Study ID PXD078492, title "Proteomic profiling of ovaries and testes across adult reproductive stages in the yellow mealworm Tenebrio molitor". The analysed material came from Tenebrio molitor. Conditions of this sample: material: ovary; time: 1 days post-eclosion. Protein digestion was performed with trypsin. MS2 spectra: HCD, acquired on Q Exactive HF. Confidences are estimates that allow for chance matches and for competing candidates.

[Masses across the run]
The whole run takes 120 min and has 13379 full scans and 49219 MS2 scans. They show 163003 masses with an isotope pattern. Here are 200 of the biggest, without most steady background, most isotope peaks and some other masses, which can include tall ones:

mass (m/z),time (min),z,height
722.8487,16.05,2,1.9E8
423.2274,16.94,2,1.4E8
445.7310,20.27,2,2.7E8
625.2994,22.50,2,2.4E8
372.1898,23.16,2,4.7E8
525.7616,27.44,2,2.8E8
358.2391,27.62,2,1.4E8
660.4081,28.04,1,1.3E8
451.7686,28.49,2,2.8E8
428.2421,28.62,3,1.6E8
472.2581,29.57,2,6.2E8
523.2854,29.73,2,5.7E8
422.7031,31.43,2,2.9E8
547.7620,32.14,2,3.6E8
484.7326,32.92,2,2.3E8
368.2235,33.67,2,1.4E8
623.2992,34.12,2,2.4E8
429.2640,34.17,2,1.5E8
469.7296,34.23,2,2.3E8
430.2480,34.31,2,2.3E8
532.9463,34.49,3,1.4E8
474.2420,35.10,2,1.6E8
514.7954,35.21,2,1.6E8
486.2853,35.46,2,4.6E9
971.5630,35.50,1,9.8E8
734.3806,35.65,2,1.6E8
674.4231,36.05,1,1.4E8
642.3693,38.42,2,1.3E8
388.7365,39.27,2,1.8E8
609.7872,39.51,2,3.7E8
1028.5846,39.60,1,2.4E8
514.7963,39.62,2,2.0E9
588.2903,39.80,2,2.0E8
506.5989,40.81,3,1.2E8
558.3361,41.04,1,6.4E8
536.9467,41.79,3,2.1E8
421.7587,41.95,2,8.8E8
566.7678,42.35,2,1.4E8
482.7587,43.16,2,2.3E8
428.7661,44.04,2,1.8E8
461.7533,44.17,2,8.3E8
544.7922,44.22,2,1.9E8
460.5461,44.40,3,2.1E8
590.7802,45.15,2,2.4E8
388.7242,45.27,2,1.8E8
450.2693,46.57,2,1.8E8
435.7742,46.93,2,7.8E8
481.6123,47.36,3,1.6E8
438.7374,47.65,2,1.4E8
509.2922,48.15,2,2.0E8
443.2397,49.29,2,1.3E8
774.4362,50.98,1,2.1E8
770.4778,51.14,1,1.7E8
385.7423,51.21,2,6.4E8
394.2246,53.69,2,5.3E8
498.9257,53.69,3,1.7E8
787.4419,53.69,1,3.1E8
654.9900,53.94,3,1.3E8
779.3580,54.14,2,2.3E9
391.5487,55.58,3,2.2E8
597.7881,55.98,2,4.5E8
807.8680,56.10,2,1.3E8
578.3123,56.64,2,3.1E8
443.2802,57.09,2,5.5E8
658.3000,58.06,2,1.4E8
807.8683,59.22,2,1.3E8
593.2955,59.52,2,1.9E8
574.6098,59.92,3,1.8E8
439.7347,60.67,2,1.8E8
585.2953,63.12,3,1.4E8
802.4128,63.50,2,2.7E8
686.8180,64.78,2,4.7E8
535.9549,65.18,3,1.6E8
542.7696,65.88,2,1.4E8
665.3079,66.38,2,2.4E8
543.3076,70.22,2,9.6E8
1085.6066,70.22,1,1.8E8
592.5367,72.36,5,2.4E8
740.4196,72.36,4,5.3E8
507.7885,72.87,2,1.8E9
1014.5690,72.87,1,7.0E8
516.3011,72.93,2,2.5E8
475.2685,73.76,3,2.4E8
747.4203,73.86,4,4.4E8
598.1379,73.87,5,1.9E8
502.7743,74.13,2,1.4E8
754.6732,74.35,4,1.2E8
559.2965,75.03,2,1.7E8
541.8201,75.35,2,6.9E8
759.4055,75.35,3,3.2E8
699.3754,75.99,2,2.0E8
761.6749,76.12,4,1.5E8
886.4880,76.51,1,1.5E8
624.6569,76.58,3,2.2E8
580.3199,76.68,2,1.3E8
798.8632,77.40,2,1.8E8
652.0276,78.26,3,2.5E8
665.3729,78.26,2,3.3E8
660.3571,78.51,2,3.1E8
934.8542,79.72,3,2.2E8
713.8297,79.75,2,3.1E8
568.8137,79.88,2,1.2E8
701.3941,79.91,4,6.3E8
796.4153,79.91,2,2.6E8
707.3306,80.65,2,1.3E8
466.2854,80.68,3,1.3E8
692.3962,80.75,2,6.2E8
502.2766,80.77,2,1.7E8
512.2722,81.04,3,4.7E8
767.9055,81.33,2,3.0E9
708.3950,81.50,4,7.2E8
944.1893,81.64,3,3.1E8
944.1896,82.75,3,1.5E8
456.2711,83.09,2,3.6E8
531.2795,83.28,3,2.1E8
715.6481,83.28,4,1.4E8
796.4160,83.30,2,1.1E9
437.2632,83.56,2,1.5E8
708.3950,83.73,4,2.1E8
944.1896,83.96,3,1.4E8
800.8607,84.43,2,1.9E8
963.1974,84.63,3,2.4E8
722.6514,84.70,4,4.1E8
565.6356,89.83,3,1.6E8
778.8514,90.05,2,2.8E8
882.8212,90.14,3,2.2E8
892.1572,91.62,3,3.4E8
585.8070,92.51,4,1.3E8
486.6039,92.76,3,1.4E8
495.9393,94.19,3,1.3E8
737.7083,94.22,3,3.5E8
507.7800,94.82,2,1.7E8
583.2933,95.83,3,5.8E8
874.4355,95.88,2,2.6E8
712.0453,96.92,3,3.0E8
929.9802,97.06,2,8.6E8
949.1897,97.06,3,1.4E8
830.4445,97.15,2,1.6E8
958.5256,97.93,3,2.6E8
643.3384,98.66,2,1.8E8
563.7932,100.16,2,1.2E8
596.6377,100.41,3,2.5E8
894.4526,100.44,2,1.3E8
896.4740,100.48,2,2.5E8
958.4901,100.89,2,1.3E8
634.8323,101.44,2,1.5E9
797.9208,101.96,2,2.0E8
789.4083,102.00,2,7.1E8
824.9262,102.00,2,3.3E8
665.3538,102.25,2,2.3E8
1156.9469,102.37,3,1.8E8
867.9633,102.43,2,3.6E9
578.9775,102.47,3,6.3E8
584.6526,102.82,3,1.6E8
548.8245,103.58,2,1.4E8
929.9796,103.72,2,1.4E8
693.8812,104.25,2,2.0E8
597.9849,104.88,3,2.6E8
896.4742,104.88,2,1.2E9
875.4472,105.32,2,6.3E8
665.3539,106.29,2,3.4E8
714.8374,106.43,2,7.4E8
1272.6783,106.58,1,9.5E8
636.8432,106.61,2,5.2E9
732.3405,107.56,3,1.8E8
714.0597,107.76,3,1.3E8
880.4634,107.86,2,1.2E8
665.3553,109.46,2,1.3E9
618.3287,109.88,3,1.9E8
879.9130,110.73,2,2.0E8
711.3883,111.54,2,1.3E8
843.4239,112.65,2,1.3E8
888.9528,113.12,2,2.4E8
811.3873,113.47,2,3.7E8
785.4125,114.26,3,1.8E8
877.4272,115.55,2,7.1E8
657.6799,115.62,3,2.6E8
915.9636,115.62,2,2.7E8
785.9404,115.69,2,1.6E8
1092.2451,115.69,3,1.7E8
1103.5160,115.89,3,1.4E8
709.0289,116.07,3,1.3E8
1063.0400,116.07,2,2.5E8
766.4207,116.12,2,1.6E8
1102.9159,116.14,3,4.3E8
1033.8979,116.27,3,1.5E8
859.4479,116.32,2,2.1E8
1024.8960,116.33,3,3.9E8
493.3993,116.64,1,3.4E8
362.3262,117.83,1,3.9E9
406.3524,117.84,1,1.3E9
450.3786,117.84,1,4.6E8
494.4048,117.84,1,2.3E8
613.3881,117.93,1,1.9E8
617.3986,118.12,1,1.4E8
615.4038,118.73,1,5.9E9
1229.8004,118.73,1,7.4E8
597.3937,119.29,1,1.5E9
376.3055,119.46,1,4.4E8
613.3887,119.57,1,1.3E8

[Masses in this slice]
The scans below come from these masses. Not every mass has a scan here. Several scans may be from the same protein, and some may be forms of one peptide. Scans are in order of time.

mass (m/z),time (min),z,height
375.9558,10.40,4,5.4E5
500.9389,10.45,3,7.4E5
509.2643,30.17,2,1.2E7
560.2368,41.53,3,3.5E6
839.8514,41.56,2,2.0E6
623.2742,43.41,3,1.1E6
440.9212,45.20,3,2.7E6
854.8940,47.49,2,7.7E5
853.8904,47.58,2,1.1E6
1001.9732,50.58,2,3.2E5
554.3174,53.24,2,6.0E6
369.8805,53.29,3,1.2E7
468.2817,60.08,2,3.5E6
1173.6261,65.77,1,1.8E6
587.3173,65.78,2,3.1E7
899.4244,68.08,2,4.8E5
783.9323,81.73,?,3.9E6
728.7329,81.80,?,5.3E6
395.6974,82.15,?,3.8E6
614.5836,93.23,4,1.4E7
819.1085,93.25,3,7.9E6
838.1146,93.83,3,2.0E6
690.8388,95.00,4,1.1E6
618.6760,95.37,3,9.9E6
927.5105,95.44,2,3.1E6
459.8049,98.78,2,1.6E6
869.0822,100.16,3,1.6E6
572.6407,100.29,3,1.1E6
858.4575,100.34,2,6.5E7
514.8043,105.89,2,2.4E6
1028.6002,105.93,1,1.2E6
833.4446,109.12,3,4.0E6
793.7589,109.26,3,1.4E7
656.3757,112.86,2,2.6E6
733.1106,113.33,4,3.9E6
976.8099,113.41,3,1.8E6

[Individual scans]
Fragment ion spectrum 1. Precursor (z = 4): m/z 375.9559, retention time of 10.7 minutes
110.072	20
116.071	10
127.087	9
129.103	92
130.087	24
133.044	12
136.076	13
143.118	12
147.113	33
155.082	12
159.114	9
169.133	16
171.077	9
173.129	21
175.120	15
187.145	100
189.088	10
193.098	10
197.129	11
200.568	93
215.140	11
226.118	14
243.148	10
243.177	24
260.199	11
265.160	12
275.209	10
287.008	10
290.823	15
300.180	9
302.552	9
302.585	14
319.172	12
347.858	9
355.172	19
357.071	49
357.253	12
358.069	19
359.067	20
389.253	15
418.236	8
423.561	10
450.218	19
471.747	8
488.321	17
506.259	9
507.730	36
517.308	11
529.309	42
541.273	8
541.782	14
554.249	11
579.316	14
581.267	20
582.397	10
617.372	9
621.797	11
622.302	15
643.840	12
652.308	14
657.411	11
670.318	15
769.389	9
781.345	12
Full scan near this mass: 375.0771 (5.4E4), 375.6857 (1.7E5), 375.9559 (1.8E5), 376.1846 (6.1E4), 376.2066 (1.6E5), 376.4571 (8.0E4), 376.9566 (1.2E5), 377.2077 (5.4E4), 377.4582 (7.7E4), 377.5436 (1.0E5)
Best hit: TIESRPEAEVNKK 98%
Source protein: Glutathione transferase (GEV33_008859, A0A8J6HGS0)
Marked peaks:
129.103 → y1-H2O
130.087 → y1-NH3
147.113 → y1
187.145 → a2
197.129 → b2-H2O
215.140 → b2
275.209 → y2
300.180 → y5-H2O²⁺
389.253 → y3
488.321 → y4
579.316 → y10²⁺
643.840 → y11²⁺

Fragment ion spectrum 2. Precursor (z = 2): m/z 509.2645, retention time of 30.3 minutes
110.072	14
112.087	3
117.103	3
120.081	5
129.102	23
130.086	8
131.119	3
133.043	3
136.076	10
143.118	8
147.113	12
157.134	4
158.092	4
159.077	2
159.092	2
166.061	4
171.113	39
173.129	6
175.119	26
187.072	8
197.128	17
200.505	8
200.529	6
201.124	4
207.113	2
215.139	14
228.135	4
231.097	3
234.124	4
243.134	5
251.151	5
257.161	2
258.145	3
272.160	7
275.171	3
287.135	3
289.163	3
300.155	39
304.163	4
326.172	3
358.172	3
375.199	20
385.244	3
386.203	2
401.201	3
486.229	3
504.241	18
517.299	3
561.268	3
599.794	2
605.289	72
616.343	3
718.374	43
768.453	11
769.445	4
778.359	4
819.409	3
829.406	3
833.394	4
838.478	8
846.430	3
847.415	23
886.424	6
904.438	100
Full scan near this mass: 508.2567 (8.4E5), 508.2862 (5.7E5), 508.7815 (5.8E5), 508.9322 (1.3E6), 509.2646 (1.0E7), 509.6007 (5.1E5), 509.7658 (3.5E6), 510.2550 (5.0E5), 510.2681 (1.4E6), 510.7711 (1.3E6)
Best hit: IGEITEAER 99%
Source protein: Uncharacterized protein (GEV33_013068, A0A8J6H8E9)
Marked peaks:
112.087 → imm(R-NH3)
143.118 → a2
158.092 → y1-NH3
159.077 → internal-GE-CO
171.113 → b2
175.119 → y1
187.072 → internal-GE
197.128 → internal-IT-H2O
215.139 → internal-IT
231.097 → internal-TE
243.134 → internal-EI
272.160 → a3
287.135 → y2-NH3
300.155 → b3
304.163 → y2
358.172 → y3-NH3
375.199 → y3
401.201 → internal-GEIT
486.229 → y4-H2O
504.241 → y4
605.289 → y5
718.374 → y6
829.406 → y7-H2O
847.415 → y7
886.424 → y8-H2O
904.438 → y8

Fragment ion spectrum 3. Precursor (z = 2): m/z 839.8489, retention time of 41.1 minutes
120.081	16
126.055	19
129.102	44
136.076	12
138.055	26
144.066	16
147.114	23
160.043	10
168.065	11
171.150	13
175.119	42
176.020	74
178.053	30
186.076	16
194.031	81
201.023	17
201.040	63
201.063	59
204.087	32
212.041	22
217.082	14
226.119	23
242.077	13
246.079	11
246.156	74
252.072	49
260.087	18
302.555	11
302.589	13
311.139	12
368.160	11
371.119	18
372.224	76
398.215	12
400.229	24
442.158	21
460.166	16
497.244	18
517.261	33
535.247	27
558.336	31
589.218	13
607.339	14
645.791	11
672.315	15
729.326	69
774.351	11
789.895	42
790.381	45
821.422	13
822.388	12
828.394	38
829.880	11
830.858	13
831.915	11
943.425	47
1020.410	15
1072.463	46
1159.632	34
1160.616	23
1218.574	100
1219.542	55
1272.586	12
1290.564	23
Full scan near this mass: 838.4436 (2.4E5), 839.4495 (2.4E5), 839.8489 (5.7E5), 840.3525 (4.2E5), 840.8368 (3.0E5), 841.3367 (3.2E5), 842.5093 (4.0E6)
Best hit: DGSEAFEDVGHSSDAR 99%
Source protein: Uncharacterized protein (GEV33_013068, A0A8J6H8E9)
Marked peaks:
120.081 → imm(F)
175.119 → y1
242.077 → b3-H2O
246.156 → y2
260.087 → b3
371.119 → b4-H2O
442.158 → b5-H2O
460.166 → b5
535.247 → y5
589.218 → b6-H2O
645.791 → y12²⁺
672.315 → y6
729.326 → y7
828.394 → y8
830.858 → parent-H2O²⁺
943.425 → y9
1072.463 → y10
1219.542 → y11
1290.564 → y12

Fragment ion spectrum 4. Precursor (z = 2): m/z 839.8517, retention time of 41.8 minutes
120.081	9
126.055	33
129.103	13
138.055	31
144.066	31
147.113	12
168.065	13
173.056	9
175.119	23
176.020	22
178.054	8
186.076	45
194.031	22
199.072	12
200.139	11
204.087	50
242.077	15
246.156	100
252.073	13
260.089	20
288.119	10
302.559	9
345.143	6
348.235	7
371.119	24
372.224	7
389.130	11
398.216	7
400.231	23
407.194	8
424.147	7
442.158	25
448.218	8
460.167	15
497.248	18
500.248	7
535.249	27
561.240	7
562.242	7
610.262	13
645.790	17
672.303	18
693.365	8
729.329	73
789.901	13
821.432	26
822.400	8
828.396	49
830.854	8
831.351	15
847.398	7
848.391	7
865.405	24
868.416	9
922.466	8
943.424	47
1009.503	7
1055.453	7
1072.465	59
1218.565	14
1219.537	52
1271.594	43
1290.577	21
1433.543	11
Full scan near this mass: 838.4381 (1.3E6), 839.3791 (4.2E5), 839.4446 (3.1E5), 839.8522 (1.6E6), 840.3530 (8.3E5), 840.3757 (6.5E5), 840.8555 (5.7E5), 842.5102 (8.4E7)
Same precursor as scan 3. Recurring here: scan 3's y6, y7, y8, y9, y10, y11, y12 and y12²⁺.
Best hit: DGSEAFEDVGHSSDAR 99%
Source protein: Uncharacterized protein (GEV33_013068, A0A8J6H8E9)
Marked peaks:
120.081 → imm(F)
173.056 → b2
175.119 → y1
242.077 → b3-H2O
246.156 → y2
260.089 → b3
288.119 → internal-SEA
345.143 → internal-GSEA
371.119 → b4-H2O
389.130 → b4
442.158 → b5-H2O
448.218 → y4
460.167 → b5
535.249 → y5
645.790 → y12²⁺
672.303 → y6
729.329 → y7
828.396 → y8
830.854 → parent-H2O²⁺
831.351 → parent-H2O²⁺ 13C
943.424 → y9
1072.465 → y10
1219.537 → y11
1290.577 → y12
1433.543 → b14

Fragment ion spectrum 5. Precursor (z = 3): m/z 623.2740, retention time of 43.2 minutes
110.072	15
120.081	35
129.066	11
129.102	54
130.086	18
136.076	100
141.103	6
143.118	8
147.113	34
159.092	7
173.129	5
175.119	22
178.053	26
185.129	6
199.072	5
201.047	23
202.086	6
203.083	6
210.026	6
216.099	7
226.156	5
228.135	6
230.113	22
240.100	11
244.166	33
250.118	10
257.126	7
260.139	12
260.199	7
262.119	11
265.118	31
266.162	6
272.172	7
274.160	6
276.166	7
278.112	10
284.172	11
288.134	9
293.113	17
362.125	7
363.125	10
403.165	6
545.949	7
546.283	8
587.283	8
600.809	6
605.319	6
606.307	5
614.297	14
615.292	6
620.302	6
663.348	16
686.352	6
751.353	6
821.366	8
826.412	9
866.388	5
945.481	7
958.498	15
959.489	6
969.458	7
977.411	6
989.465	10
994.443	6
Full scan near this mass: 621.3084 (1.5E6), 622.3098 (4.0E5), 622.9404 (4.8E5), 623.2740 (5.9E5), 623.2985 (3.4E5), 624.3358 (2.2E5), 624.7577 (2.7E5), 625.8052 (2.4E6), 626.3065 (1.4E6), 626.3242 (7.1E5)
Best hit: YEFNYGVQDGHTGDHK selected as M+1 90%
Source protein: Uncharacterized protein (GEV33_010055, A0A8J6LA72)
Marked peaks:
110.072 → imm(H)
120.081 → imm(F)
129.102 → y1-H2O
130.086 → y1-NH3
136.076 → imm(Y)
147.113 → y1
265.118 → a2
266.162 → y2-H2O
284.172 → y2
293.113 → b2
751.353 → y7
866.388 → y8
977.411 → y9-NH3
994.443 → y9

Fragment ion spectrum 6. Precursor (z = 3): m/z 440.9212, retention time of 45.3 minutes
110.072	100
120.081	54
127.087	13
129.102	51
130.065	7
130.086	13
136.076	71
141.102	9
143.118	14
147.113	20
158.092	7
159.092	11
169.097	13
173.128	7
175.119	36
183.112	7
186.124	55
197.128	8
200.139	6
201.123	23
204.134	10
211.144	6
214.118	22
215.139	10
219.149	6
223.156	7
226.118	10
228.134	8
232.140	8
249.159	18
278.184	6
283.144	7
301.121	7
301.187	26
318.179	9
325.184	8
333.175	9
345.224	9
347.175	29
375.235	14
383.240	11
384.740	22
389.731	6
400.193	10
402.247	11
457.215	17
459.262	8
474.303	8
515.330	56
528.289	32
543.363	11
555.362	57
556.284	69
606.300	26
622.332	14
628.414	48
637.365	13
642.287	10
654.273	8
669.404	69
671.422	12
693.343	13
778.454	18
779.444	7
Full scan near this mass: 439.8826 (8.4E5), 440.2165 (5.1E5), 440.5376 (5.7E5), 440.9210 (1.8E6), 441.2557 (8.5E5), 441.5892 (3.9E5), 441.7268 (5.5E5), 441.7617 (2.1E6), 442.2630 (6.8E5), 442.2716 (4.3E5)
Best hit: [Carbamidomethyl]-RADGVHIINLR 35%; RAD[Carbamidomethyl]GVHIINLR 30%; something unlisted 35%
Source protein: Small ribosomal subunit protein uS2 (GEV33_001008, A0A8J6LJZ3), if the peptide is right
Marked peaks (best match):
110.072 → imm(H)
158.092 → y1-NH3
175.119 → y1
347.175 → b6²⁺
383.240 → y6²⁺
400.193 → b3
402.247 → y3
457.215 → b4
515.330 → y4
528.289 → a5
556.284 → b5
628.414 → y5
693.343 → b6

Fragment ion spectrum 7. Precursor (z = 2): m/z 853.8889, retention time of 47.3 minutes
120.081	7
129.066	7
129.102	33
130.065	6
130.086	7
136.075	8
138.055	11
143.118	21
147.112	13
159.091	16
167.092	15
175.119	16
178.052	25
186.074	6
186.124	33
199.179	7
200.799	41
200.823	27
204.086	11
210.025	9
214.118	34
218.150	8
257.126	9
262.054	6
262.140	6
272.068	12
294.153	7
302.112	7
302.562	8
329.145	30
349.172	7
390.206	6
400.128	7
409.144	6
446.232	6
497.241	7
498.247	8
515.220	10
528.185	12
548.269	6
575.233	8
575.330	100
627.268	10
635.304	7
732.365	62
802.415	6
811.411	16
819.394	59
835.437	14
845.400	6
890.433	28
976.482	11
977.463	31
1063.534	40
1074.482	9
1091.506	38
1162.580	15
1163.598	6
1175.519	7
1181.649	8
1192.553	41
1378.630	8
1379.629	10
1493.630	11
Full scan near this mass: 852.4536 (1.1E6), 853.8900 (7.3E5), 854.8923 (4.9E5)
Best hit: NVDWTNSASPSSASQR 99%
Source protein: Uncharacterized protein (GEV33_013068, A0A8J6H8E9)
Marked peaks:
159.091 → imm(W)
175.119 → y1
186.124 → a2
214.118 → b2
302.112 → internal-DW
329.145 → b3
390.206 → y3
515.220 → b4
635.304 → y6
732.365 → y7
819.394 → y8
890.433 → y9
977.463 → y10
1074.482 → y11-NH3
1091.506 → y11
1175.519 → y12-NH3
1192.553 → y12
1378.630 → y13
1379.629 → y13 13C

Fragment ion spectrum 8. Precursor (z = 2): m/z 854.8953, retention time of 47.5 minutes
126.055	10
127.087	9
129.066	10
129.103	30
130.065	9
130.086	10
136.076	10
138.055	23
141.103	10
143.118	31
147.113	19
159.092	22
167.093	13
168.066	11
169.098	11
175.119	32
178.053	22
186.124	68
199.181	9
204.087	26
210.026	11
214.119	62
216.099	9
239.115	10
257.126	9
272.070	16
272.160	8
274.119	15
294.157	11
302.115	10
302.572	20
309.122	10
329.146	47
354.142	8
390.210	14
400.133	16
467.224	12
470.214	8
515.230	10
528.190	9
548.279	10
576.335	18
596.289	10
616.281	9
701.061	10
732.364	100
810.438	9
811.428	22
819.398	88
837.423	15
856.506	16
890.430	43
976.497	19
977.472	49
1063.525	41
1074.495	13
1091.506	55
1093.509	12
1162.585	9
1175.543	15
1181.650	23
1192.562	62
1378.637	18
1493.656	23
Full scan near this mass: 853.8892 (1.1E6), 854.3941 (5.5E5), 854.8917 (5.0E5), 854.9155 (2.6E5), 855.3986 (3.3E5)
Best hit: NVDWTNSASPSSASQR selected as M+2 99%
Source protein: Uncharacterized protein (GEV33_013068, A0A8J6H8E9)
Marked peaks:
159.092 → imm(W)
175.119 → y1
186.124 → a2
214.119 → b2
216.099 → internal-TN
274.119 → internal-DW-CO
302.115 → internal-DW
329.146 → b3
390.210 → y3
515.230 → b4
548.279 → y5
616.281 → b5
732.364 → y7
819.398 → y8
890.430 → y9
977.472 → y10
1074.495 → y11-NH3
1091.506 → y11
1175.543 → y12-NH3
1192.562 → y12
1378.637 → y13
1493.656 → y14

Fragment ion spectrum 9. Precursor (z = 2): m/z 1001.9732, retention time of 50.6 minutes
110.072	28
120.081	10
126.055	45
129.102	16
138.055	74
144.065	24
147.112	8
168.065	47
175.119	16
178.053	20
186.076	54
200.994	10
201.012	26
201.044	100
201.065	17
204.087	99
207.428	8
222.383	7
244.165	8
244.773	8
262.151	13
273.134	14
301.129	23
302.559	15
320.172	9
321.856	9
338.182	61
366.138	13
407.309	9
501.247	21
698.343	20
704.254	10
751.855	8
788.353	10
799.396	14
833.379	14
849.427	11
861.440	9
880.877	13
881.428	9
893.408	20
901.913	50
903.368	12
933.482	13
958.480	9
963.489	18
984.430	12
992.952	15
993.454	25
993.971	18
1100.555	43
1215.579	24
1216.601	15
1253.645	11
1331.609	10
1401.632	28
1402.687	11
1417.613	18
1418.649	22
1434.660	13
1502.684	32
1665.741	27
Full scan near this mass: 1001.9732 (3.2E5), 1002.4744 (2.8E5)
Best hit: TVHYTADDHNGFNAVVSR 99%
Source protein: Uncharacterized protein (GEV33_010055, A0A8J6LA72)
Marked peaks:
110.072 → imm(H)
120.081 → imm(F)
175.119 → y1
262.151 → y2
320.172 → b3-H2O
338.182 → b3
501.247 → b4
751.855 → y14²⁺
788.353 → b7
833.379 → y15²⁺
893.408 → y16-NH3²⁺
901.913 → y16²⁺
903.368 → b8
963.489 → y9
992.952 → parent-H2O²⁺
993.454 → parent-NH3²⁺
1100.555 → y10
1215.579 → y11
1401.632 → y13
1502.684 → y14
1665.741 → y15

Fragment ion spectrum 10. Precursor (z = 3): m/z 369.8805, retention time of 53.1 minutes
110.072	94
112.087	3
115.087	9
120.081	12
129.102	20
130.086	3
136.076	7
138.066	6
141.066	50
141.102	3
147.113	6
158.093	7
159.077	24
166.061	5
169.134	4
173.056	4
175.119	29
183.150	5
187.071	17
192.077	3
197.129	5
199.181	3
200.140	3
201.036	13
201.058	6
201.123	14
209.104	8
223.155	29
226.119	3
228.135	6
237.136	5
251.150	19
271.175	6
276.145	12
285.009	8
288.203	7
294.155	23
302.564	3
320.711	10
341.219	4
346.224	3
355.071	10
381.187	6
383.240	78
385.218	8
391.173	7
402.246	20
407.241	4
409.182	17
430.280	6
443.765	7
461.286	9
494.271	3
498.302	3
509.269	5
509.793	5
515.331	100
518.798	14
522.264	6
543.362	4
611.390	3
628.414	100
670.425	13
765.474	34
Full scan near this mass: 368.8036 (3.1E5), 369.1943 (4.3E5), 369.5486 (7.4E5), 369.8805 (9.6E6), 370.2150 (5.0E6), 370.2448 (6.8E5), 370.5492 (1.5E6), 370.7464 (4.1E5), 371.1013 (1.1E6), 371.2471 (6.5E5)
Best hit: ADGVHIINLR 99%
Source protein: Small ribosomal subunit protein uS2 (GEV33_001008, A0A8J6LJZ3)
Marked peaks:
110.072 → imm(H)
112.087 → imm(R-NH3)
158.093 → y1-NH3
159.077 → a2
173.056 → internal-DG
175.119 → y1
187.071 → b2
200.140 → internal-IN-CO
223.155 → internal-HI-CO
228.135 → internal-IN
237.136 → internal-VH
251.150 → internal-HI
271.175 → y2-NH3
288.203 → y2
294.155 → internal-GVH
341.219 → internal-IIN
383.240 → y6²⁺
385.218 → y3-NH3
402.246 → y3
407.241 → internal-GVHI
409.182 → internal-DGVH
461.286 → y8²⁺
498.302 → y4-NH3
509.793 → y9-H2O²⁺
515.331 → y4
518.798 → y9²⁺
611.390 → y5-NH3
628.414 → y5
765.474 → y6

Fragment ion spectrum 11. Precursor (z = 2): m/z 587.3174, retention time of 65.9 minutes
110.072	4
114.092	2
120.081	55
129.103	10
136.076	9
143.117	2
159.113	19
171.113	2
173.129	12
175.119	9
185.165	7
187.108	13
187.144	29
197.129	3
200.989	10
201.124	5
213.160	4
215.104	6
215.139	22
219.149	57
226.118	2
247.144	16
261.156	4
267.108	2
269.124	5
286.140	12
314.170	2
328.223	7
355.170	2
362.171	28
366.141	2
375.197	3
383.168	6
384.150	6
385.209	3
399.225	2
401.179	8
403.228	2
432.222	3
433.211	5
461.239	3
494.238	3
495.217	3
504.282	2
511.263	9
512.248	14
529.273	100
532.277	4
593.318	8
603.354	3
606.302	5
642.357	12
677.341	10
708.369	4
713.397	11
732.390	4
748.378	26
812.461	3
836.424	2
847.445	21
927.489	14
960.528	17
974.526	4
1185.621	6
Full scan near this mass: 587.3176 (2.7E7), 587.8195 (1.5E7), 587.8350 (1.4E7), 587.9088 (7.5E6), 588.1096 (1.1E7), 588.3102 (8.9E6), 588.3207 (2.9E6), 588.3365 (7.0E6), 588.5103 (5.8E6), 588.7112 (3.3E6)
Best hit: FVDVAIPGNNK 99%
Source protein: Small ribosomal subunit protein uS2 (GEV33_001008, A0A8J6LJZ3)
Marked peaks:
120.081 → imm(F)
129.103 → y1-H2O
143.117 → internal-VA-CO
171.113 → internal-VA
215.104 → internal-VD
219.149 → a2
247.144 → b2
261.156 → y2
269.124 → internal-PGN
286.140 → internal-DVA
314.170 → internal-VDV
362.171 → b3
375.197 → y3
383.168 → internal-PGNN
385.209 → internal-VDVA
399.225 → internal-DVAI
432.222 → y4
461.239 → b4
504.282 → a5
512.248 → y5-NH3
529.273 → y5
532.277 → b5
642.357 → y6
713.397 → y7
812.461 → y8
927.489 → y9
Probably co-isolated: SVITVEGNTLHEVQKDPNGGKETVIDR (5+), giving y1 175.119, b2 187.108, y3 403.228, y6 732.390, y9 974.526, y11 1185.621

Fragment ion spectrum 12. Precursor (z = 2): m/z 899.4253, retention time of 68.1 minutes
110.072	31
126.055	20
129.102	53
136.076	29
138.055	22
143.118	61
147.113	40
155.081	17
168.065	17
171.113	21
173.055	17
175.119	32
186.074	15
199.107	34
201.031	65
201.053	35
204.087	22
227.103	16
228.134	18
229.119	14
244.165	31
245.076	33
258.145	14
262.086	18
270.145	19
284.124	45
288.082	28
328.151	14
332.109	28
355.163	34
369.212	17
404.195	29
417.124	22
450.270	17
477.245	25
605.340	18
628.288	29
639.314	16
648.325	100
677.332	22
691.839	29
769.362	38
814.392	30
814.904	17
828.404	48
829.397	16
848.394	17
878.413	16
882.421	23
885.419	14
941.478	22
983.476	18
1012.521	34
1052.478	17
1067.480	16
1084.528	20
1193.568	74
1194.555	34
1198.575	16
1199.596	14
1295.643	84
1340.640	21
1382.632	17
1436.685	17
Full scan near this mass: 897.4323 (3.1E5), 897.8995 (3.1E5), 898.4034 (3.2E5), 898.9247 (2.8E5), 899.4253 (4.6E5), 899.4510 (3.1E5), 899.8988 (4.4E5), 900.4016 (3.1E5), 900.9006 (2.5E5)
Best hit: TPEEGAQTTIYC[Carbamidomethyl]AVEK selected as M+1 99%
Source protein: Uncharacterized protein (GEV33_004176, A0A8J6LEN7)
Marked peaks:
129.102 → y1-H2O
136.076 → imm(Y)
147.113 → y1
171.113 → a2
199.107 → b2
258.145 → y2-H2O
328.151 → b3
769.362 → y6
848.394 → y15²⁺
882.421 → y7
983.476 → y8
1084.528 → y9
1194.555 → y10-H2O
1340.640 → y12

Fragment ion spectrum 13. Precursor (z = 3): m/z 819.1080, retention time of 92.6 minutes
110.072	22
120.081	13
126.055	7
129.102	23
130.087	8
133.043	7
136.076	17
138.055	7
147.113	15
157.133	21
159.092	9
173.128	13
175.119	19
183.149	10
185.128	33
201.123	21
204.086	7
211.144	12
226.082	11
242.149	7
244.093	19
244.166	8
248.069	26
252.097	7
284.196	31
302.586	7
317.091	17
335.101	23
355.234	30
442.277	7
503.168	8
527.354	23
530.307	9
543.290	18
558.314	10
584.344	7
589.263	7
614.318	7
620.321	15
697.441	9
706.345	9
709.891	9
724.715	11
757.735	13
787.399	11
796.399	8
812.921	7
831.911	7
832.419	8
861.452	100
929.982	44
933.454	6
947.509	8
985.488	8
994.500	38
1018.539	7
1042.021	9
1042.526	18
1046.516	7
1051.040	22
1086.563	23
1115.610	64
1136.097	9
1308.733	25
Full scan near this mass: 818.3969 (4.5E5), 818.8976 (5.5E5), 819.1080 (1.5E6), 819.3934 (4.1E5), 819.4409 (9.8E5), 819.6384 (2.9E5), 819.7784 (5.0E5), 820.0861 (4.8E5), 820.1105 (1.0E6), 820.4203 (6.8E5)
Best hit: AIVAIEHPSEVFVISSRPYGQR 90%
Source protein: Small ribosomal subunit protein uS2 (GEV33_001008, A0A8J6LJZ3)
Marked peaks:
110.072 → imm(H)
120.081 → imm(F)
136.076 → imm(Y)
157.133 → a2
173.128 → internal-IS-CO
175.119 → y1
185.128 → b2
201.123 → internal-IS
284.196 → b3
355.234 → b4
724.715 → y19³⁺
757.735 → y20³⁺
812.921 → y14²⁺
861.452 → y15²⁺
929.982 → y16²⁺
933.454 → y8-NH3
985.488 → y17-H2O²⁺
994.500 → y17²⁺
1042.526 → y18-NH3²⁺
1051.040 → y18²⁺
1086.563 → y19²⁺
1136.097 → y20²⁺

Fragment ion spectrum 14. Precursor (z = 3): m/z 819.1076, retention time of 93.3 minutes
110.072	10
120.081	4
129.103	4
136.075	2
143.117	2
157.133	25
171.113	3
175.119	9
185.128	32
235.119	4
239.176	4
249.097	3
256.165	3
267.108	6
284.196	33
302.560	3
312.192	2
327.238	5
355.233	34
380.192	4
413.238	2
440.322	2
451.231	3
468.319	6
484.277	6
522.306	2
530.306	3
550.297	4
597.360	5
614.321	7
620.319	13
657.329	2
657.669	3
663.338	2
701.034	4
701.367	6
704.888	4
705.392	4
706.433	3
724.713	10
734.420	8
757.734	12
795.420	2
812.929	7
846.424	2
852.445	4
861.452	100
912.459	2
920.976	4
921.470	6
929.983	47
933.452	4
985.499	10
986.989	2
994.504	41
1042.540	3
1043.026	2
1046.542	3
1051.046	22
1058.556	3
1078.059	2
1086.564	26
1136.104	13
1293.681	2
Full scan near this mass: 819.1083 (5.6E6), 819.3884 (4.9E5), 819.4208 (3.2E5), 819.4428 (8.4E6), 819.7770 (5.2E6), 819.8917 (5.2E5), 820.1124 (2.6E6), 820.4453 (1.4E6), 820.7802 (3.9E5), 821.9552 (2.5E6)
Same precursor as scan 13. Recurring here: that scan's y15²⁺, y16²⁺, y17²⁺, y18²⁺, y19²⁺, y19³⁺, y20²⁺ and y20³⁺.
Best hit: AIVAIEHPSEVFVISSRPYGQR 99%
Source protein: Small ribosomal subunit protein uS2 (GEV33_001008, A0A8J6LJZ3)
Marked peaks:
110.072 → imm(H)
120.081 → imm(F)
136.075 → imm(Y)
143.117 → internal-VA-CO
157.133 → a2
171.113 → internal-VA
175.119 → y1
185.128 → b2
235.119 → internal-HP
249.097 → internal-EH-H2O
267.108 → internal-EH
284.196 → b3
327.238 → a4
355.233 → b4
380.192 → internal-IEH
413.238 → internal-VAIE
440.322 → a5
451.231 → internal-AIEH
468.319 → b5
597.360 → b6
620.319 → y5
704.888 → y12²⁺
705.392 → y12²⁺ 13C
724.713 → y19³⁺
734.420 → b7
757.734 → y20³⁺
812.929 → y14²⁺
846.424 → y7-NH3
852.445 → y15-H2O²⁺
861.452 → y15²⁺
920.976 → y16-H2O²⁺
921.470 → y16-NH3²⁺
929.983 → y16²⁺
933.452 → y8-NH3
985.499 → y17-H2O²⁺
994.504 → y17²⁺
1042.540 → y18-NH3²⁺
1046.542 → y9-NH3
1051.046 → y18²⁺
1078.059 → y19-NH3²⁺
1086.564 → y19²⁺
1136.104 → y20²⁺
1293.681 → b12

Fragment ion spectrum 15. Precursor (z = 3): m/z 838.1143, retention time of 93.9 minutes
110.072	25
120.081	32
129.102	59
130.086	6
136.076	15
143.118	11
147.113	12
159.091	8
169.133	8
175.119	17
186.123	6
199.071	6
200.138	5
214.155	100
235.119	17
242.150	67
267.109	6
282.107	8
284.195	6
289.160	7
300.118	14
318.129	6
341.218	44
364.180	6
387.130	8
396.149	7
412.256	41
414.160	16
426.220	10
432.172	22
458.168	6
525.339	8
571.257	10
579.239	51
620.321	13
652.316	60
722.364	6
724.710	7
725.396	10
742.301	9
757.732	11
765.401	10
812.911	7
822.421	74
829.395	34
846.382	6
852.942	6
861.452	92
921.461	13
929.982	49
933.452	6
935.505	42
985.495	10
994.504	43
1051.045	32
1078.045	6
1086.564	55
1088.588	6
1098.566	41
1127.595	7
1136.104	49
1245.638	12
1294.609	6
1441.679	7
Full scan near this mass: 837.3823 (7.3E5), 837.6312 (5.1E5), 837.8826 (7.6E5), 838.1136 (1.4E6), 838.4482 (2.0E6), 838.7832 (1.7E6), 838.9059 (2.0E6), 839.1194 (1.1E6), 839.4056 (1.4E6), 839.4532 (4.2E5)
Best hit: [Carbamidomethyl]-AIVAIEHPSEVFVISSRPYGQR 35%; something unlisted 65%
Source protein: Small ribosomal subunit protein uS2 (GEV33_001008, A0A8J6LJZ3), if the peptide is right
Marked peaks:
110.072 → imm(H)
120.081 → imm(F)
136.076 → imm(Y)
175.119 → y1
214.155 → a2
235.119 → internal-HP
242.150 → b2
267.109 → internal-EH
284.195 → internal-IVA
341.218 → b3
412.256 → b4
525.339 → b5
620.321 → y5
724.710 → y19³⁺
725.396 → b13²⁺
757.732 → y20³⁺
852.942 → y15-NH3²⁺
861.452 → y15²⁺
921.461 → y16-NH3²⁺
929.982 → y16²⁺
933.452 → y8-NH3
985.495 → y17-H2O²⁺
994.504 → y17²⁺
1051.045 → y18²⁺
1078.045 → y19-NH3²⁺
1086.564 → y19²⁺
1136.104 → y20²⁺

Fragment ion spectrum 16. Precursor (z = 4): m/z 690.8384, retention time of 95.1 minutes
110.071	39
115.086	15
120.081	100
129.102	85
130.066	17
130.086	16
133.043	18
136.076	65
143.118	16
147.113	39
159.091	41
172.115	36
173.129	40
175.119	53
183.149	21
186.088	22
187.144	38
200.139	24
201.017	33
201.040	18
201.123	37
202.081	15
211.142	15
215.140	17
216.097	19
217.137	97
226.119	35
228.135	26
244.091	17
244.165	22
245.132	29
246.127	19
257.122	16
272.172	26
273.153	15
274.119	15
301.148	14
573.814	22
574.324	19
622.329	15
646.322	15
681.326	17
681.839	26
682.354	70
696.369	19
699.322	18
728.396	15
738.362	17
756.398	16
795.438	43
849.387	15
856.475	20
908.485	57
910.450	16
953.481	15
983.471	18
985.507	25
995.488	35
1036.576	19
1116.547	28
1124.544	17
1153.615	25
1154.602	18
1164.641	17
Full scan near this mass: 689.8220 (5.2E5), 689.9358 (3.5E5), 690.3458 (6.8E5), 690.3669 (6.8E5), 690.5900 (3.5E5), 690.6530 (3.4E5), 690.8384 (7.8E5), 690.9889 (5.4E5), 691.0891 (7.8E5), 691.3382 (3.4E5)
Best hit: MLAAGTHLGTSNVDFQMEQYVYKR selected as M+1 90%
Source protein: Small ribosomal subunit protein uS2 (GEV33_001008, A0A8J6LJZ3)
Marked peaks:
110.071 → imm(H)
120.081 → imm(F)
136.076 → imm(Y)
175.119 → y1
217.137 → a2
245.132 → b2
301.148 → internal-SNV
728.396 → y5
856.475 → y6
953.481 → b10
985.507 → y7
1116.547 → y8

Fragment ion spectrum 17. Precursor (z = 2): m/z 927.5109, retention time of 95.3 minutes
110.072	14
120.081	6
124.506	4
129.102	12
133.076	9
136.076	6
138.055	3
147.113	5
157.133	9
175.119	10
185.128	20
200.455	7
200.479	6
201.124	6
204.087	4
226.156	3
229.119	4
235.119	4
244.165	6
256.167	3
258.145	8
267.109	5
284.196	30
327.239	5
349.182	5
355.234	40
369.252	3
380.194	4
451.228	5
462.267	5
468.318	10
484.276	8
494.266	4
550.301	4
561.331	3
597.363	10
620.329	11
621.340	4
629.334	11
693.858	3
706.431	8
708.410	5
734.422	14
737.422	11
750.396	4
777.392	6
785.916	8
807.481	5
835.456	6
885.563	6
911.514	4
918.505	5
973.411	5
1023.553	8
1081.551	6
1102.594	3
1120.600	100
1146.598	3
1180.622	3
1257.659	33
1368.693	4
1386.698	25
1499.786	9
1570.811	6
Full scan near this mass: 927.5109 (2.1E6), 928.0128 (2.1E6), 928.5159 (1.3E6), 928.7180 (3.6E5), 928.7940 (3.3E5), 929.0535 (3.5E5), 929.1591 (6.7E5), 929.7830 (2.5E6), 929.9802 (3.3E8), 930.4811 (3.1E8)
Compared with scan 14, this peptide measures about 601.29 Da lighter. The peaks in common include that scan's b2, b3, b4, b5, b6, b7 and y1. Shifted by that mass, divided by the ion's charge: that scan's y16²⁺ to 629.334 (y11²⁺ here), y17²⁺ to 693.858 (y12²⁺ here), y18²⁺ to 750.396 (y13²⁺ here), y19²⁺ to 785.916 (y14²⁺ here), y20²⁺ to 835.456 (y15²⁺ here).
Best hit: AIVAIEHPSEVFVISSR 99%
Source protein: Small ribosomal subunit protein uS2 (GEV33_001008, A0A8J6LJZ3)
Marked peaks:
110.072 → imm(H)
120.081 → imm(F)
157.133 → a2
175.119 → y1
185.128 → b2
201.124 → internal-IS
229.119 → internal-EV
235.119 → internal-HP
267.109 → internal-EH
284.196 → b3
327.239 → a4
349.182 → y3
355.234 → b4
380.194 → internal-IEH
451.228 → internal-AIEH
462.267 → y4
468.318 → b5
561.331 → y5
597.363 → b6
620.329 → y11-H2O²⁺
629.334 → y11²⁺
693.858 → y12²⁺
708.410 → y6
734.422 → b7
750.396 → y13²⁺
777.392 → y14-NH3²⁺
785.916 → y14²⁺
807.481 → y7
835.456 → y15²⁺
918.505 → b9
1023.553 → y9
1102.594 → y10-H2O
1120.600 → y10
1257.659 → y11
1368.693 → y12-H2O
1386.698 → y12
1499.786 → y13
1570.811 → y14

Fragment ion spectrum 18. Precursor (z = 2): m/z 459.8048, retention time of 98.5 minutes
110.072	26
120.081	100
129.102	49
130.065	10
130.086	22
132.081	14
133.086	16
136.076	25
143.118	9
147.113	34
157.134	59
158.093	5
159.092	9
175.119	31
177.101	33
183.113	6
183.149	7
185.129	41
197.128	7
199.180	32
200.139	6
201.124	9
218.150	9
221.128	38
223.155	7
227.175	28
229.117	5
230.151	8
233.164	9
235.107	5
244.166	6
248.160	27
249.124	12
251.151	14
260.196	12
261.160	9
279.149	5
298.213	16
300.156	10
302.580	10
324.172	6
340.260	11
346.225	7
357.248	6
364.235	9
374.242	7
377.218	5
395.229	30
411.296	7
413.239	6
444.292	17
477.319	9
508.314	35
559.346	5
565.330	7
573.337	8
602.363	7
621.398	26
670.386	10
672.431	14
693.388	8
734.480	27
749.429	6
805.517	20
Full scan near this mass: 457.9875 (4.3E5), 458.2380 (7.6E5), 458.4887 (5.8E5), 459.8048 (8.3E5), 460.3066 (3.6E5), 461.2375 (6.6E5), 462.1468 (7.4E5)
Best hit: LAIILFTK 99%
Source protein: Uncharacterized protein (GEV33_004176, A0A8J6LEN7)
Marked peaks:
120.081 → imm(F)
129.102 → y1-H2O
130.086 → y1-NH3
147.113 → y1
157.134 → a2
185.129 → b2
199.180 → internal-II-CO
221.128 → internal-FT-CO
227.175 → internal-II
230.151 → y2-H2O
233.164 → internal-LF-CO
248.160 → y2
249.124 → internal-FT
261.160 → internal-LF
298.213 → b3
340.260 → internal-IIL
374.242 → internal-ILF
377.218 → y3-H2O
395.229 → y3
411.296 → b4
508.314 → y4
621.398 → y5
734.480 → y6
805.517 → y7

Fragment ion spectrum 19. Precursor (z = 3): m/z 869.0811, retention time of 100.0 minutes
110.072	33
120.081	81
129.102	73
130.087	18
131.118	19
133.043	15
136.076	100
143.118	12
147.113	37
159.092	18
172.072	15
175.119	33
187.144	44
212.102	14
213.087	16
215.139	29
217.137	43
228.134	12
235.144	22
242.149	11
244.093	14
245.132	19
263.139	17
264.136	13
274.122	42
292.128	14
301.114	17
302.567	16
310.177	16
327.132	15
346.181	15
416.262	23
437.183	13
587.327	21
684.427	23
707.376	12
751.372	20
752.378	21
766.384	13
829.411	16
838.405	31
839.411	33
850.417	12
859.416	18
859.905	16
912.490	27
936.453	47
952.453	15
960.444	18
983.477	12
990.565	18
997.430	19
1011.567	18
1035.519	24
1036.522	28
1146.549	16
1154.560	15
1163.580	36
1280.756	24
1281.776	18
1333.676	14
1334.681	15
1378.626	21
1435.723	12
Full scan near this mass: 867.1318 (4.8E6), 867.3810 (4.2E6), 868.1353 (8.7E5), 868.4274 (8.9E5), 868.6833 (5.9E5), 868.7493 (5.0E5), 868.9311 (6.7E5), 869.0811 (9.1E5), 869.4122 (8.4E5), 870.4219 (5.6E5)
Best hit: MLAAGTHLGTSNVDFQMEQYVYK selected as M+2 85%; something unlisted 15%
Source protein: Small ribosomal subunit protein uS2 (GEV33_001008, A0A8J6LJZ3)
Marked peaks:
110.072 → imm(H)
120.081 → imm(F)
129.102 → y1-H2O
130.087 → y1-NH3
136.076 → imm(Y)
147.113 → y1
217.137 → a2
245.132 → b2
310.177 → y2
829.411 → y6
960.444 → y7
1154.560 → b12

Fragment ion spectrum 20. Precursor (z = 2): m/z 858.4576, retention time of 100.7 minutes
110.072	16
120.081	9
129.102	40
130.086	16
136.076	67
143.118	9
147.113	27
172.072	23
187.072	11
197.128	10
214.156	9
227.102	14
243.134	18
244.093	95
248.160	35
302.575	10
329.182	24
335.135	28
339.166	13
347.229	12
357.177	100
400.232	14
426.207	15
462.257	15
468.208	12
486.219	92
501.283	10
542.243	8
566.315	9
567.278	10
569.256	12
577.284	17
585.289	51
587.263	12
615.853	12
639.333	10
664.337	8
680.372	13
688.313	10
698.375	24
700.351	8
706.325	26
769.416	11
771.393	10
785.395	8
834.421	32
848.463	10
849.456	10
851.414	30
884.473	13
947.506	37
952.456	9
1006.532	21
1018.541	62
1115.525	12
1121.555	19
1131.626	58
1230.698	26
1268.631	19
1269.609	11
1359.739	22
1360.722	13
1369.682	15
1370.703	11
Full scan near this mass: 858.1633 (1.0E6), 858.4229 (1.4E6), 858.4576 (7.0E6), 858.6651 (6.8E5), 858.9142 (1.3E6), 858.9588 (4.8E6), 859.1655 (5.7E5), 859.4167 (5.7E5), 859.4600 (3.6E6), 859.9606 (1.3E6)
Best hit: [Acetyl]-SGGLEVLALKEDDVTK 99%
Source protein: Small ribosomal subunit protein uS2 (GEV33_001008, A0A8J6LJZ3)
Marked peaks:
129.102 → y1-H2O
130.086 → y1-NH3
147.113 → y1
187.072 → b2
243.134 → internal-LE
244.093 → b3
248.160 → y2
329.182 → a4
339.166 → b4-H2O
347.229 → y3
357.177 → b4
462.257 → y4
468.208 → b5-H2O
486.219 → b5
566.315 → y10²⁺
567.278 → b6-H2O
577.284 → y5
585.289 → b6
615.853 → y11²⁺
680.372 → y12²⁺
688.313 → y6-H2O
698.375 → b7
706.325 → y6
769.416 → b8
834.421 → y7
849.456 → parent-H2O²⁺
947.506 → y8
1018.541 → y9
1131.626 → y10
1230.698 → y11
1359.739 → y12
1369.682 → b13

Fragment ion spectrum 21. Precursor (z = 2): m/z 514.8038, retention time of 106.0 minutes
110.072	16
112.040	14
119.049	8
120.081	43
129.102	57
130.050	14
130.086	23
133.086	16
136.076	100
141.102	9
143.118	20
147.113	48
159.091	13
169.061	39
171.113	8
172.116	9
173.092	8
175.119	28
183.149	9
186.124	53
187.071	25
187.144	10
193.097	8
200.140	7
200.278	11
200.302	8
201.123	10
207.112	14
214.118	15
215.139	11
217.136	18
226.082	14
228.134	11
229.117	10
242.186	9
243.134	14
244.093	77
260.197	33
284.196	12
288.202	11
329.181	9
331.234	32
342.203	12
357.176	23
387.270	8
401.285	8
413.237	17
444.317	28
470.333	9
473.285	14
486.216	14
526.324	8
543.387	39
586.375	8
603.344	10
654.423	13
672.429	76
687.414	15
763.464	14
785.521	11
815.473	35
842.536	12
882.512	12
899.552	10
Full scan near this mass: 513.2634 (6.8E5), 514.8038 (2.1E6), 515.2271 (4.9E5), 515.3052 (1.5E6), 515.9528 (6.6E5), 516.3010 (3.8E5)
Against scan 20, this peptide measures about 687.31 Da lighter. Shared peaks include that scan's b2, b3, b4, b5 and y1. Shifted by that mass: scan 20's y8 to 260.197 (y2 here), y9 to 331.234 (y3 here), y10 to 444.317 (y4 here), y11 to 543.387 (y5 here), y12 to 672.429 (y6 here).
Best hit: [Acetyl]-SGGLEVLALK 99%
Source protein: Small ribosomal subunit protein uS2 (GEV33_001008, A0A8J6LJZ3)
Marked peaks:
129.102 → y1-H2O
130.050 → b1
130.086 → y1-NH3
143.118 → internal-GL-CO
147.113 → y1
169.061 → b2-H2O
171.113 → internal-GL
187.071 → b2
201.123 → internal-EV-CO
215.139 → internal-LE-CO
226.082 → b3-H2O
228.134 → internal-GGL
229.117 → internal-EV
242.186 → y2-H2O
243.134 → internal-LE
244.093 → b3
260.197 → y2
284.196 → internal-VLA
329.181 → a4
331.234 → y3
342.203 → internal-LEV
357.176 → b4
413.237 → internal-EVLA
444.317 → y4
486.216 → b5
543.387 → y5
654.423 → y6-H2O
672.429 → y6
842.536 → y8
899.552 → y9

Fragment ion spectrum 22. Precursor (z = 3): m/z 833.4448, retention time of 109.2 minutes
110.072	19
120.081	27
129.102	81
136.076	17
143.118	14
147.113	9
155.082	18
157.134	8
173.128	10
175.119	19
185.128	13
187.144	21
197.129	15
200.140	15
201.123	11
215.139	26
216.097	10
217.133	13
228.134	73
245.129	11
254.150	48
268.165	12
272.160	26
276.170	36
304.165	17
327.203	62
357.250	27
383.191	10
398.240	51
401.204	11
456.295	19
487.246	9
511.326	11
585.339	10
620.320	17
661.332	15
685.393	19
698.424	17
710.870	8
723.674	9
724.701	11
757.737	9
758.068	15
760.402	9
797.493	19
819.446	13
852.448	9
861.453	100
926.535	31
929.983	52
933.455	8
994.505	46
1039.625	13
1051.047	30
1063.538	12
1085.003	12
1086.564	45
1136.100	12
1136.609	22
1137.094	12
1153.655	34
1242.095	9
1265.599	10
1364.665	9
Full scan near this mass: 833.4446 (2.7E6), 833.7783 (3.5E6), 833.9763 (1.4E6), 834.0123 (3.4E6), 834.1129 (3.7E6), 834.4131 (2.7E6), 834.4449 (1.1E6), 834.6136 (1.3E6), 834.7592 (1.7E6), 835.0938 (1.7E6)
Best hit: [Carbamyl]-AIVAIEHPSEVFVISSRPYGQR 35%; something unlisted 65%
Source protein: Small ribosomal subunit protein uS2 (GEV33_001008, A0A8J6LJZ3), if the peptide is right
Marked peaks:
110.072 → imm(H)
120.081 → imm(F)
136.076 → imm(Y)
157.134 → internal-AI-CO
173.128 → internal-IS-CO
175.119 → y1
185.128 → internal-AI
200.140 → a2
201.123 → internal-IS
228.134 → b2
327.203 → b3
398.240 → b4
511.326 → b5
620.320 → y5
757.737 → y20³⁺
758.068 → y20³⁺ 13C
760.402 → y13-H2O²⁺
852.448 → y15-H2O²⁺
861.453 → y15²⁺
929.983 → y16²⁺
933.455 → y8-NH3
994.505 → y17²⁺
1051.047 → y18²⁺
1086.564 → y19²⁺
1136.100 → y20²⁺
1136.609 → y20²⁺ 13C

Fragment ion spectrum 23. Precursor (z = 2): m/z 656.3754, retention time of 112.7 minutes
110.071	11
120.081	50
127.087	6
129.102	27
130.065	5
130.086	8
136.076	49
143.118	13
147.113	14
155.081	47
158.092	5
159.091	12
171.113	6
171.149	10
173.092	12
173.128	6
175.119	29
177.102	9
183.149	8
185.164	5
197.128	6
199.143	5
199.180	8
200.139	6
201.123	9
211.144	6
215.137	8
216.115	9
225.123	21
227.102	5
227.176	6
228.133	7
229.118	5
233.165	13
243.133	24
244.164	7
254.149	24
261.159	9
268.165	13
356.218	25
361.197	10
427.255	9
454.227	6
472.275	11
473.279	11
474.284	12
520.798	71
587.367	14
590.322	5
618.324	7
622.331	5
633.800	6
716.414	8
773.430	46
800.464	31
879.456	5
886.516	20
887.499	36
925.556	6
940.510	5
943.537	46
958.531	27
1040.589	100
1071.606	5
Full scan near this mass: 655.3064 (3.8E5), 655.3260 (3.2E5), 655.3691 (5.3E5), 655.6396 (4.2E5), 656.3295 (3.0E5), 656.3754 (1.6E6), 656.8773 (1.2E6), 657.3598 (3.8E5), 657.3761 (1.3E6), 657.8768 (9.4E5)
Best hit: ATVPGLGELLWR 99%
Source protein: Uncharacterized protein (GEV33_004176, A0A8J6LEN7)
Marked peaks:
143.118 → internal-GL-CO
155.081 → b2-H2O
158.092 → y1-NH3
159.091 → imm(W)
171.113 → internal-GL
173.092 → b2
173.128 → internal-TV-CO
175.119 → y1
197.128 → internal-VP
199.180 → internal-LL-CO
201.123 → internal-TV
215.137 → internal-EL-CO
225.123 → internal-EL-H2O
227.176 → internal-LL
228.133 → internal-GLG
243.133 → internal-EL
244.164 → a3
254.149 → b3-H2O
268.165 → internal-PGL
356.218 → internal-ELL
361.197 → y2
454.227 → internal-PGLGE
472.275 → y8²⁺
474.284 → y3
520.798 → y9²⁺
587.367 → y4
716.414 → y5
773.430 → y6
886.516 → y7
943.537 → y8
1040.589 → y9

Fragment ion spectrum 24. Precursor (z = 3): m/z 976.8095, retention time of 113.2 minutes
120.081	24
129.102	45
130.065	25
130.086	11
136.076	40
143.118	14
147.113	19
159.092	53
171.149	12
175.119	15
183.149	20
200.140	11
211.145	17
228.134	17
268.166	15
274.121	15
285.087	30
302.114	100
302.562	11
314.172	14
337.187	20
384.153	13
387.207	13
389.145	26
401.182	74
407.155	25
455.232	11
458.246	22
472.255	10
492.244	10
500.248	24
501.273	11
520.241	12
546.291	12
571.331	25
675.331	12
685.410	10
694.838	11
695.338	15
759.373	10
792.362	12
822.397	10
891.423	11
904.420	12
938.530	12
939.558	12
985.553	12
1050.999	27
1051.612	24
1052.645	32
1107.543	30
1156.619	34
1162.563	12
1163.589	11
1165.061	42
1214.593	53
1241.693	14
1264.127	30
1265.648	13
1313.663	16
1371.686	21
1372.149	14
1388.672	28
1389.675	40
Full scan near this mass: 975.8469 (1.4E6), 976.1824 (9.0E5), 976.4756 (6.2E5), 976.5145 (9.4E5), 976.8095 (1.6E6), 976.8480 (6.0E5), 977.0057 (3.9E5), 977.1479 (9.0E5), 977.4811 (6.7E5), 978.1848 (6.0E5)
Best hit: WDVVVDLFFYREPEEAEKEEQAAK selected as M+1 90%
Source protein: Small ribosomal subunit protein uS2 (GEV33_001008, A0A8J6LJZ3)
Marked peaks:
120.081 → imm(F)
129.102 → y1-H2O
130.086 → y1-NH3
136.076 → imm(Y)
147.113 → y1
159.092 → imm(W)
200.140 → y2-H2O
274.121 → a2
302.114 → b2
314.172 → internal-DVV
401.182 → b3
472.255 → a4
500.248 → b4
546.291 → y5
675.331 → y6
822.397 → y14²⁺
1050.999 → y17²⁺
1107.543 → y18²⁺
1165.061 → y19²⁺
1214.593 → y20²⁺
1264.127 → y21²⁺
1313.663 → y22²⁺

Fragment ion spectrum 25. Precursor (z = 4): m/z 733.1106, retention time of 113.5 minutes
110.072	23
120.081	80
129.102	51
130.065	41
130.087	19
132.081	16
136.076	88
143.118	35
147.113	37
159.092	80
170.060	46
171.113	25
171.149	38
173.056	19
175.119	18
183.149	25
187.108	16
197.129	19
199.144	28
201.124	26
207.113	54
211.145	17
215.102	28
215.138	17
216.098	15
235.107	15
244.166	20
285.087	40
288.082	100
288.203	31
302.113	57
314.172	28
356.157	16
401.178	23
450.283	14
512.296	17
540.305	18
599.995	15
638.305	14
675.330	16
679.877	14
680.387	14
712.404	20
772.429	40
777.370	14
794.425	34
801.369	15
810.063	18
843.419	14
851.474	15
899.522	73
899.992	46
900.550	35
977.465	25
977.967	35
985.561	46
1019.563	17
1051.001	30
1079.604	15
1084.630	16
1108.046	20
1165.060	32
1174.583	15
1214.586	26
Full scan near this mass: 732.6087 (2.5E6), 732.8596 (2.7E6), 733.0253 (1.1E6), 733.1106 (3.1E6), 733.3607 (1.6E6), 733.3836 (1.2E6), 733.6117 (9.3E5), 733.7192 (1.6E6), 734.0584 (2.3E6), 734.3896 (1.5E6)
Best hit: WDVVVDLFFYREPEEAEKEEQAAK selected as M+2 90%
Source protein: Small ribosomal subunit protein uS2 (GEV33_001008, A0A8J6LJZ3)
Marked peaks:
120.081 → imm(F)
129.102 → y1-H2O
130.087 → y1-NH3
136.076 → imm(Y)
147.113 → y1
159.092 → imm(W)
201.124 → y2-NH3
302.113 → b2
314.172 → internal-DVV
401.178 → b3
675.330 → y6
810.063 → y20³⁺
977.465 → y16²⁺
977.967 → y16²⁺ 13C
1051.001 → y17²⁺
1165.060 → y19²⁺
1214.586 → y20²⁺

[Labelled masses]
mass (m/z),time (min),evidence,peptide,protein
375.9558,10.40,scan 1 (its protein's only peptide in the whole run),TIESRPEAEVNKK,Glutathione transferase (A0A8J6HGS0) (rests on one peptide)
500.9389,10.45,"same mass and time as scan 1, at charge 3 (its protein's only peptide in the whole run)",TIESRPEAEVNKK,Glutathione transferase (A0A8J6HGS0) (rests on one peptide)
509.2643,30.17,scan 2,IGEITEAER,Uncharacterized protein (A0A8J6H8E9)
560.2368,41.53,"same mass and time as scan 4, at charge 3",DGSEAFEDVGHSSDAR,Uncharacterized protein (A0A8J6H8E9)
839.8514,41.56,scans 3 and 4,DGSEAFEDVGHSSDAR,Uncharacterized protein (A0A8J6H8E9)
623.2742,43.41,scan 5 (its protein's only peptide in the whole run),YEFNYGVQDGHTGDHK selected as M+1,Uncharacterized protein (A0A8J6LA72) (rests on one peptide)
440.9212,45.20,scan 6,[Carbamidomethyl]-RADGVHIINLR (only a guess),"Small ribosomal subunit protein uS2 (A0A8J6LJZ3), if the peptide is right"
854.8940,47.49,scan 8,NVDWTNSASPSSASQR selected as M+2,Uncharacterized protein (A0A8J6H8E9)
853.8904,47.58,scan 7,NVDWTNSASPSSASQR,Uncharacterized protein (A0A8J6H8E9)
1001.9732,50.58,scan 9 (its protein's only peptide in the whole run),TVHYTADDHNGFNAVVSR,Uncharacterized protein (A0A8J6LA72) (rests on one peptide)
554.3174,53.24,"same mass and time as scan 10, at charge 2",ADGVHIINLR,Small ribosomal subunit protein uS2 (A0A8J6LJZ3)
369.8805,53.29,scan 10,ADGVHIINLR,Small ribosomal subunit protein uS2 (A0A8J6LJZ3)
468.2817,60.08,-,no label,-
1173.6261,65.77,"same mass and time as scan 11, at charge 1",FVDVAIPGNNK,Small ribosomal subunit protein uS2 (A0A8J6LJZ3)
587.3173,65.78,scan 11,FVDVAIPGNNK,Small ribosomal subunit protein uS2 (A0A8J6LJZ3)
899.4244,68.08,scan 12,TPEEGAQTTIYC[Carbamidomethyl]AVEK selected as M+1,Uncharacterized protein (A0A8J6LEN7)
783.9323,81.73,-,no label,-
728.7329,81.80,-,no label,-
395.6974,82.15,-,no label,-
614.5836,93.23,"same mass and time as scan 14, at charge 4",AIVAIEHPSEVFVISSRPYGQR,Small ribosomal subunit protein uS2 (A0A8J6LJZ3)
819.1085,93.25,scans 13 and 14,AIVAIEHPSEVFVISSRPYGQR,Small ribosomal subunit protein uS2 (A0A8J6LJZ3)
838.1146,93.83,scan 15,[Carbamidomethyl]-AIVAIEHPSEVFVISSRPYGQR (only a guess),"Small ribosomal subunit protein uS2 (A0A8J6LJZ3), if the peptide is right"
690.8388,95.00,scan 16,MLAAGTHLGTSNVDFQMEQYVYKR selected as M+1,Small ribosomal subunit protein uS2 (A0A8J6LJZ3)
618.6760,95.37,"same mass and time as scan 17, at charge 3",AIVAIEHPSEVFVISSR,Small ribosomal subunit protein uS2 (A0A8J6LJZ3)
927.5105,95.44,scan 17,AIVAIEHPSEVFVISSR,Small ribosomal subunit protein uS2 (A0A8J6LJZ3)
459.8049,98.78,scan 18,LAIILFTK,Uncharacterized protein (A0A8J6LEN7)
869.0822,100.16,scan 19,MLAAGTHLGTSNVDFQMEQYVYK selected as M+2,Small ribosomal subunit protein uS2 (A0A8J6LJZ3)
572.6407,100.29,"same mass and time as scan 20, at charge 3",[Acetyl]-SGGLEVLALKEDDVTK,Small ribosomal subunit protein uS2 (A0A8J6LJZ3)
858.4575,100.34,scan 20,[Acetyl]-SGGLEVLALKEDDVTK,Small ribosomal subunit protein uS2 (A0A8J6LJZ3)
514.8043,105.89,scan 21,[Acetyl]-SGGLEVLALK,Small ribosomal subunit protein uS2 (A0A8J6LJZ3)
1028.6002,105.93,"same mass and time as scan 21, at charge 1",[Acetyl]-SGGLEVLALK,Small ribosomal subunit protein uS2 (A0A8J6LJZ3)
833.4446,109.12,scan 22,[Carbamyl]-AIVAIEHPSEVFVISSRPYGQR (only a guess),"Small ribosomal subunit protein uS2 (A0A8J6LJZ3), if the peptide is right"
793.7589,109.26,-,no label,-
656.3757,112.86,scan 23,ATVPGLGELLWR,Uncharacterized protein (A0A8J6LEN7)
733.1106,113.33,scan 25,WDVVVDLFFYREPEEAEKEEQAAK selected as M+2,Small ribosomal subunit protein uS2 (A0A8J6LJZ3)
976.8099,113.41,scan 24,WDVVVDLFFYREPEEAEKEEQAAK selected as M+1,Small ribosomal subunit protein uS2 (A0A8J6LJZ3)

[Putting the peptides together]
- Scans 2, 3, 4, 7 and 8: 3 peptides of Uncharacterized protein (GEV33_013068, A0A8J6H8E9). These scans cover residues 3077-3092, 3100-3108 and 3115-3130 of its 3134 residues.
- Scans 5 and 9: 2 peptides of Uncharacterized protein (GEV33_010055, A0A8J6LA72). These scans cover residues 41-56 and 82-99 of its 122 residues.
- Scans 10, 11, 13, 14, 16, 17, 19, 20, 21, 24 and 25: 9 peptides of Small ribosomal subunit protein uS2 (GEV33_001008, A0A8J6LJZ3). These scans cover residues 2-41, 43-52, 64-85, 156-166 and 195-218 of its 481 residues. Scans 6, 15 and 22 may belong here too.
- Scans 12, 18 and 23: 3 peptides of Uncharacterized protein (GEV33_004176, A0A8J6LEN7). These scans cover residues 648-655, 706-721 and 743-754 of its 764 residues.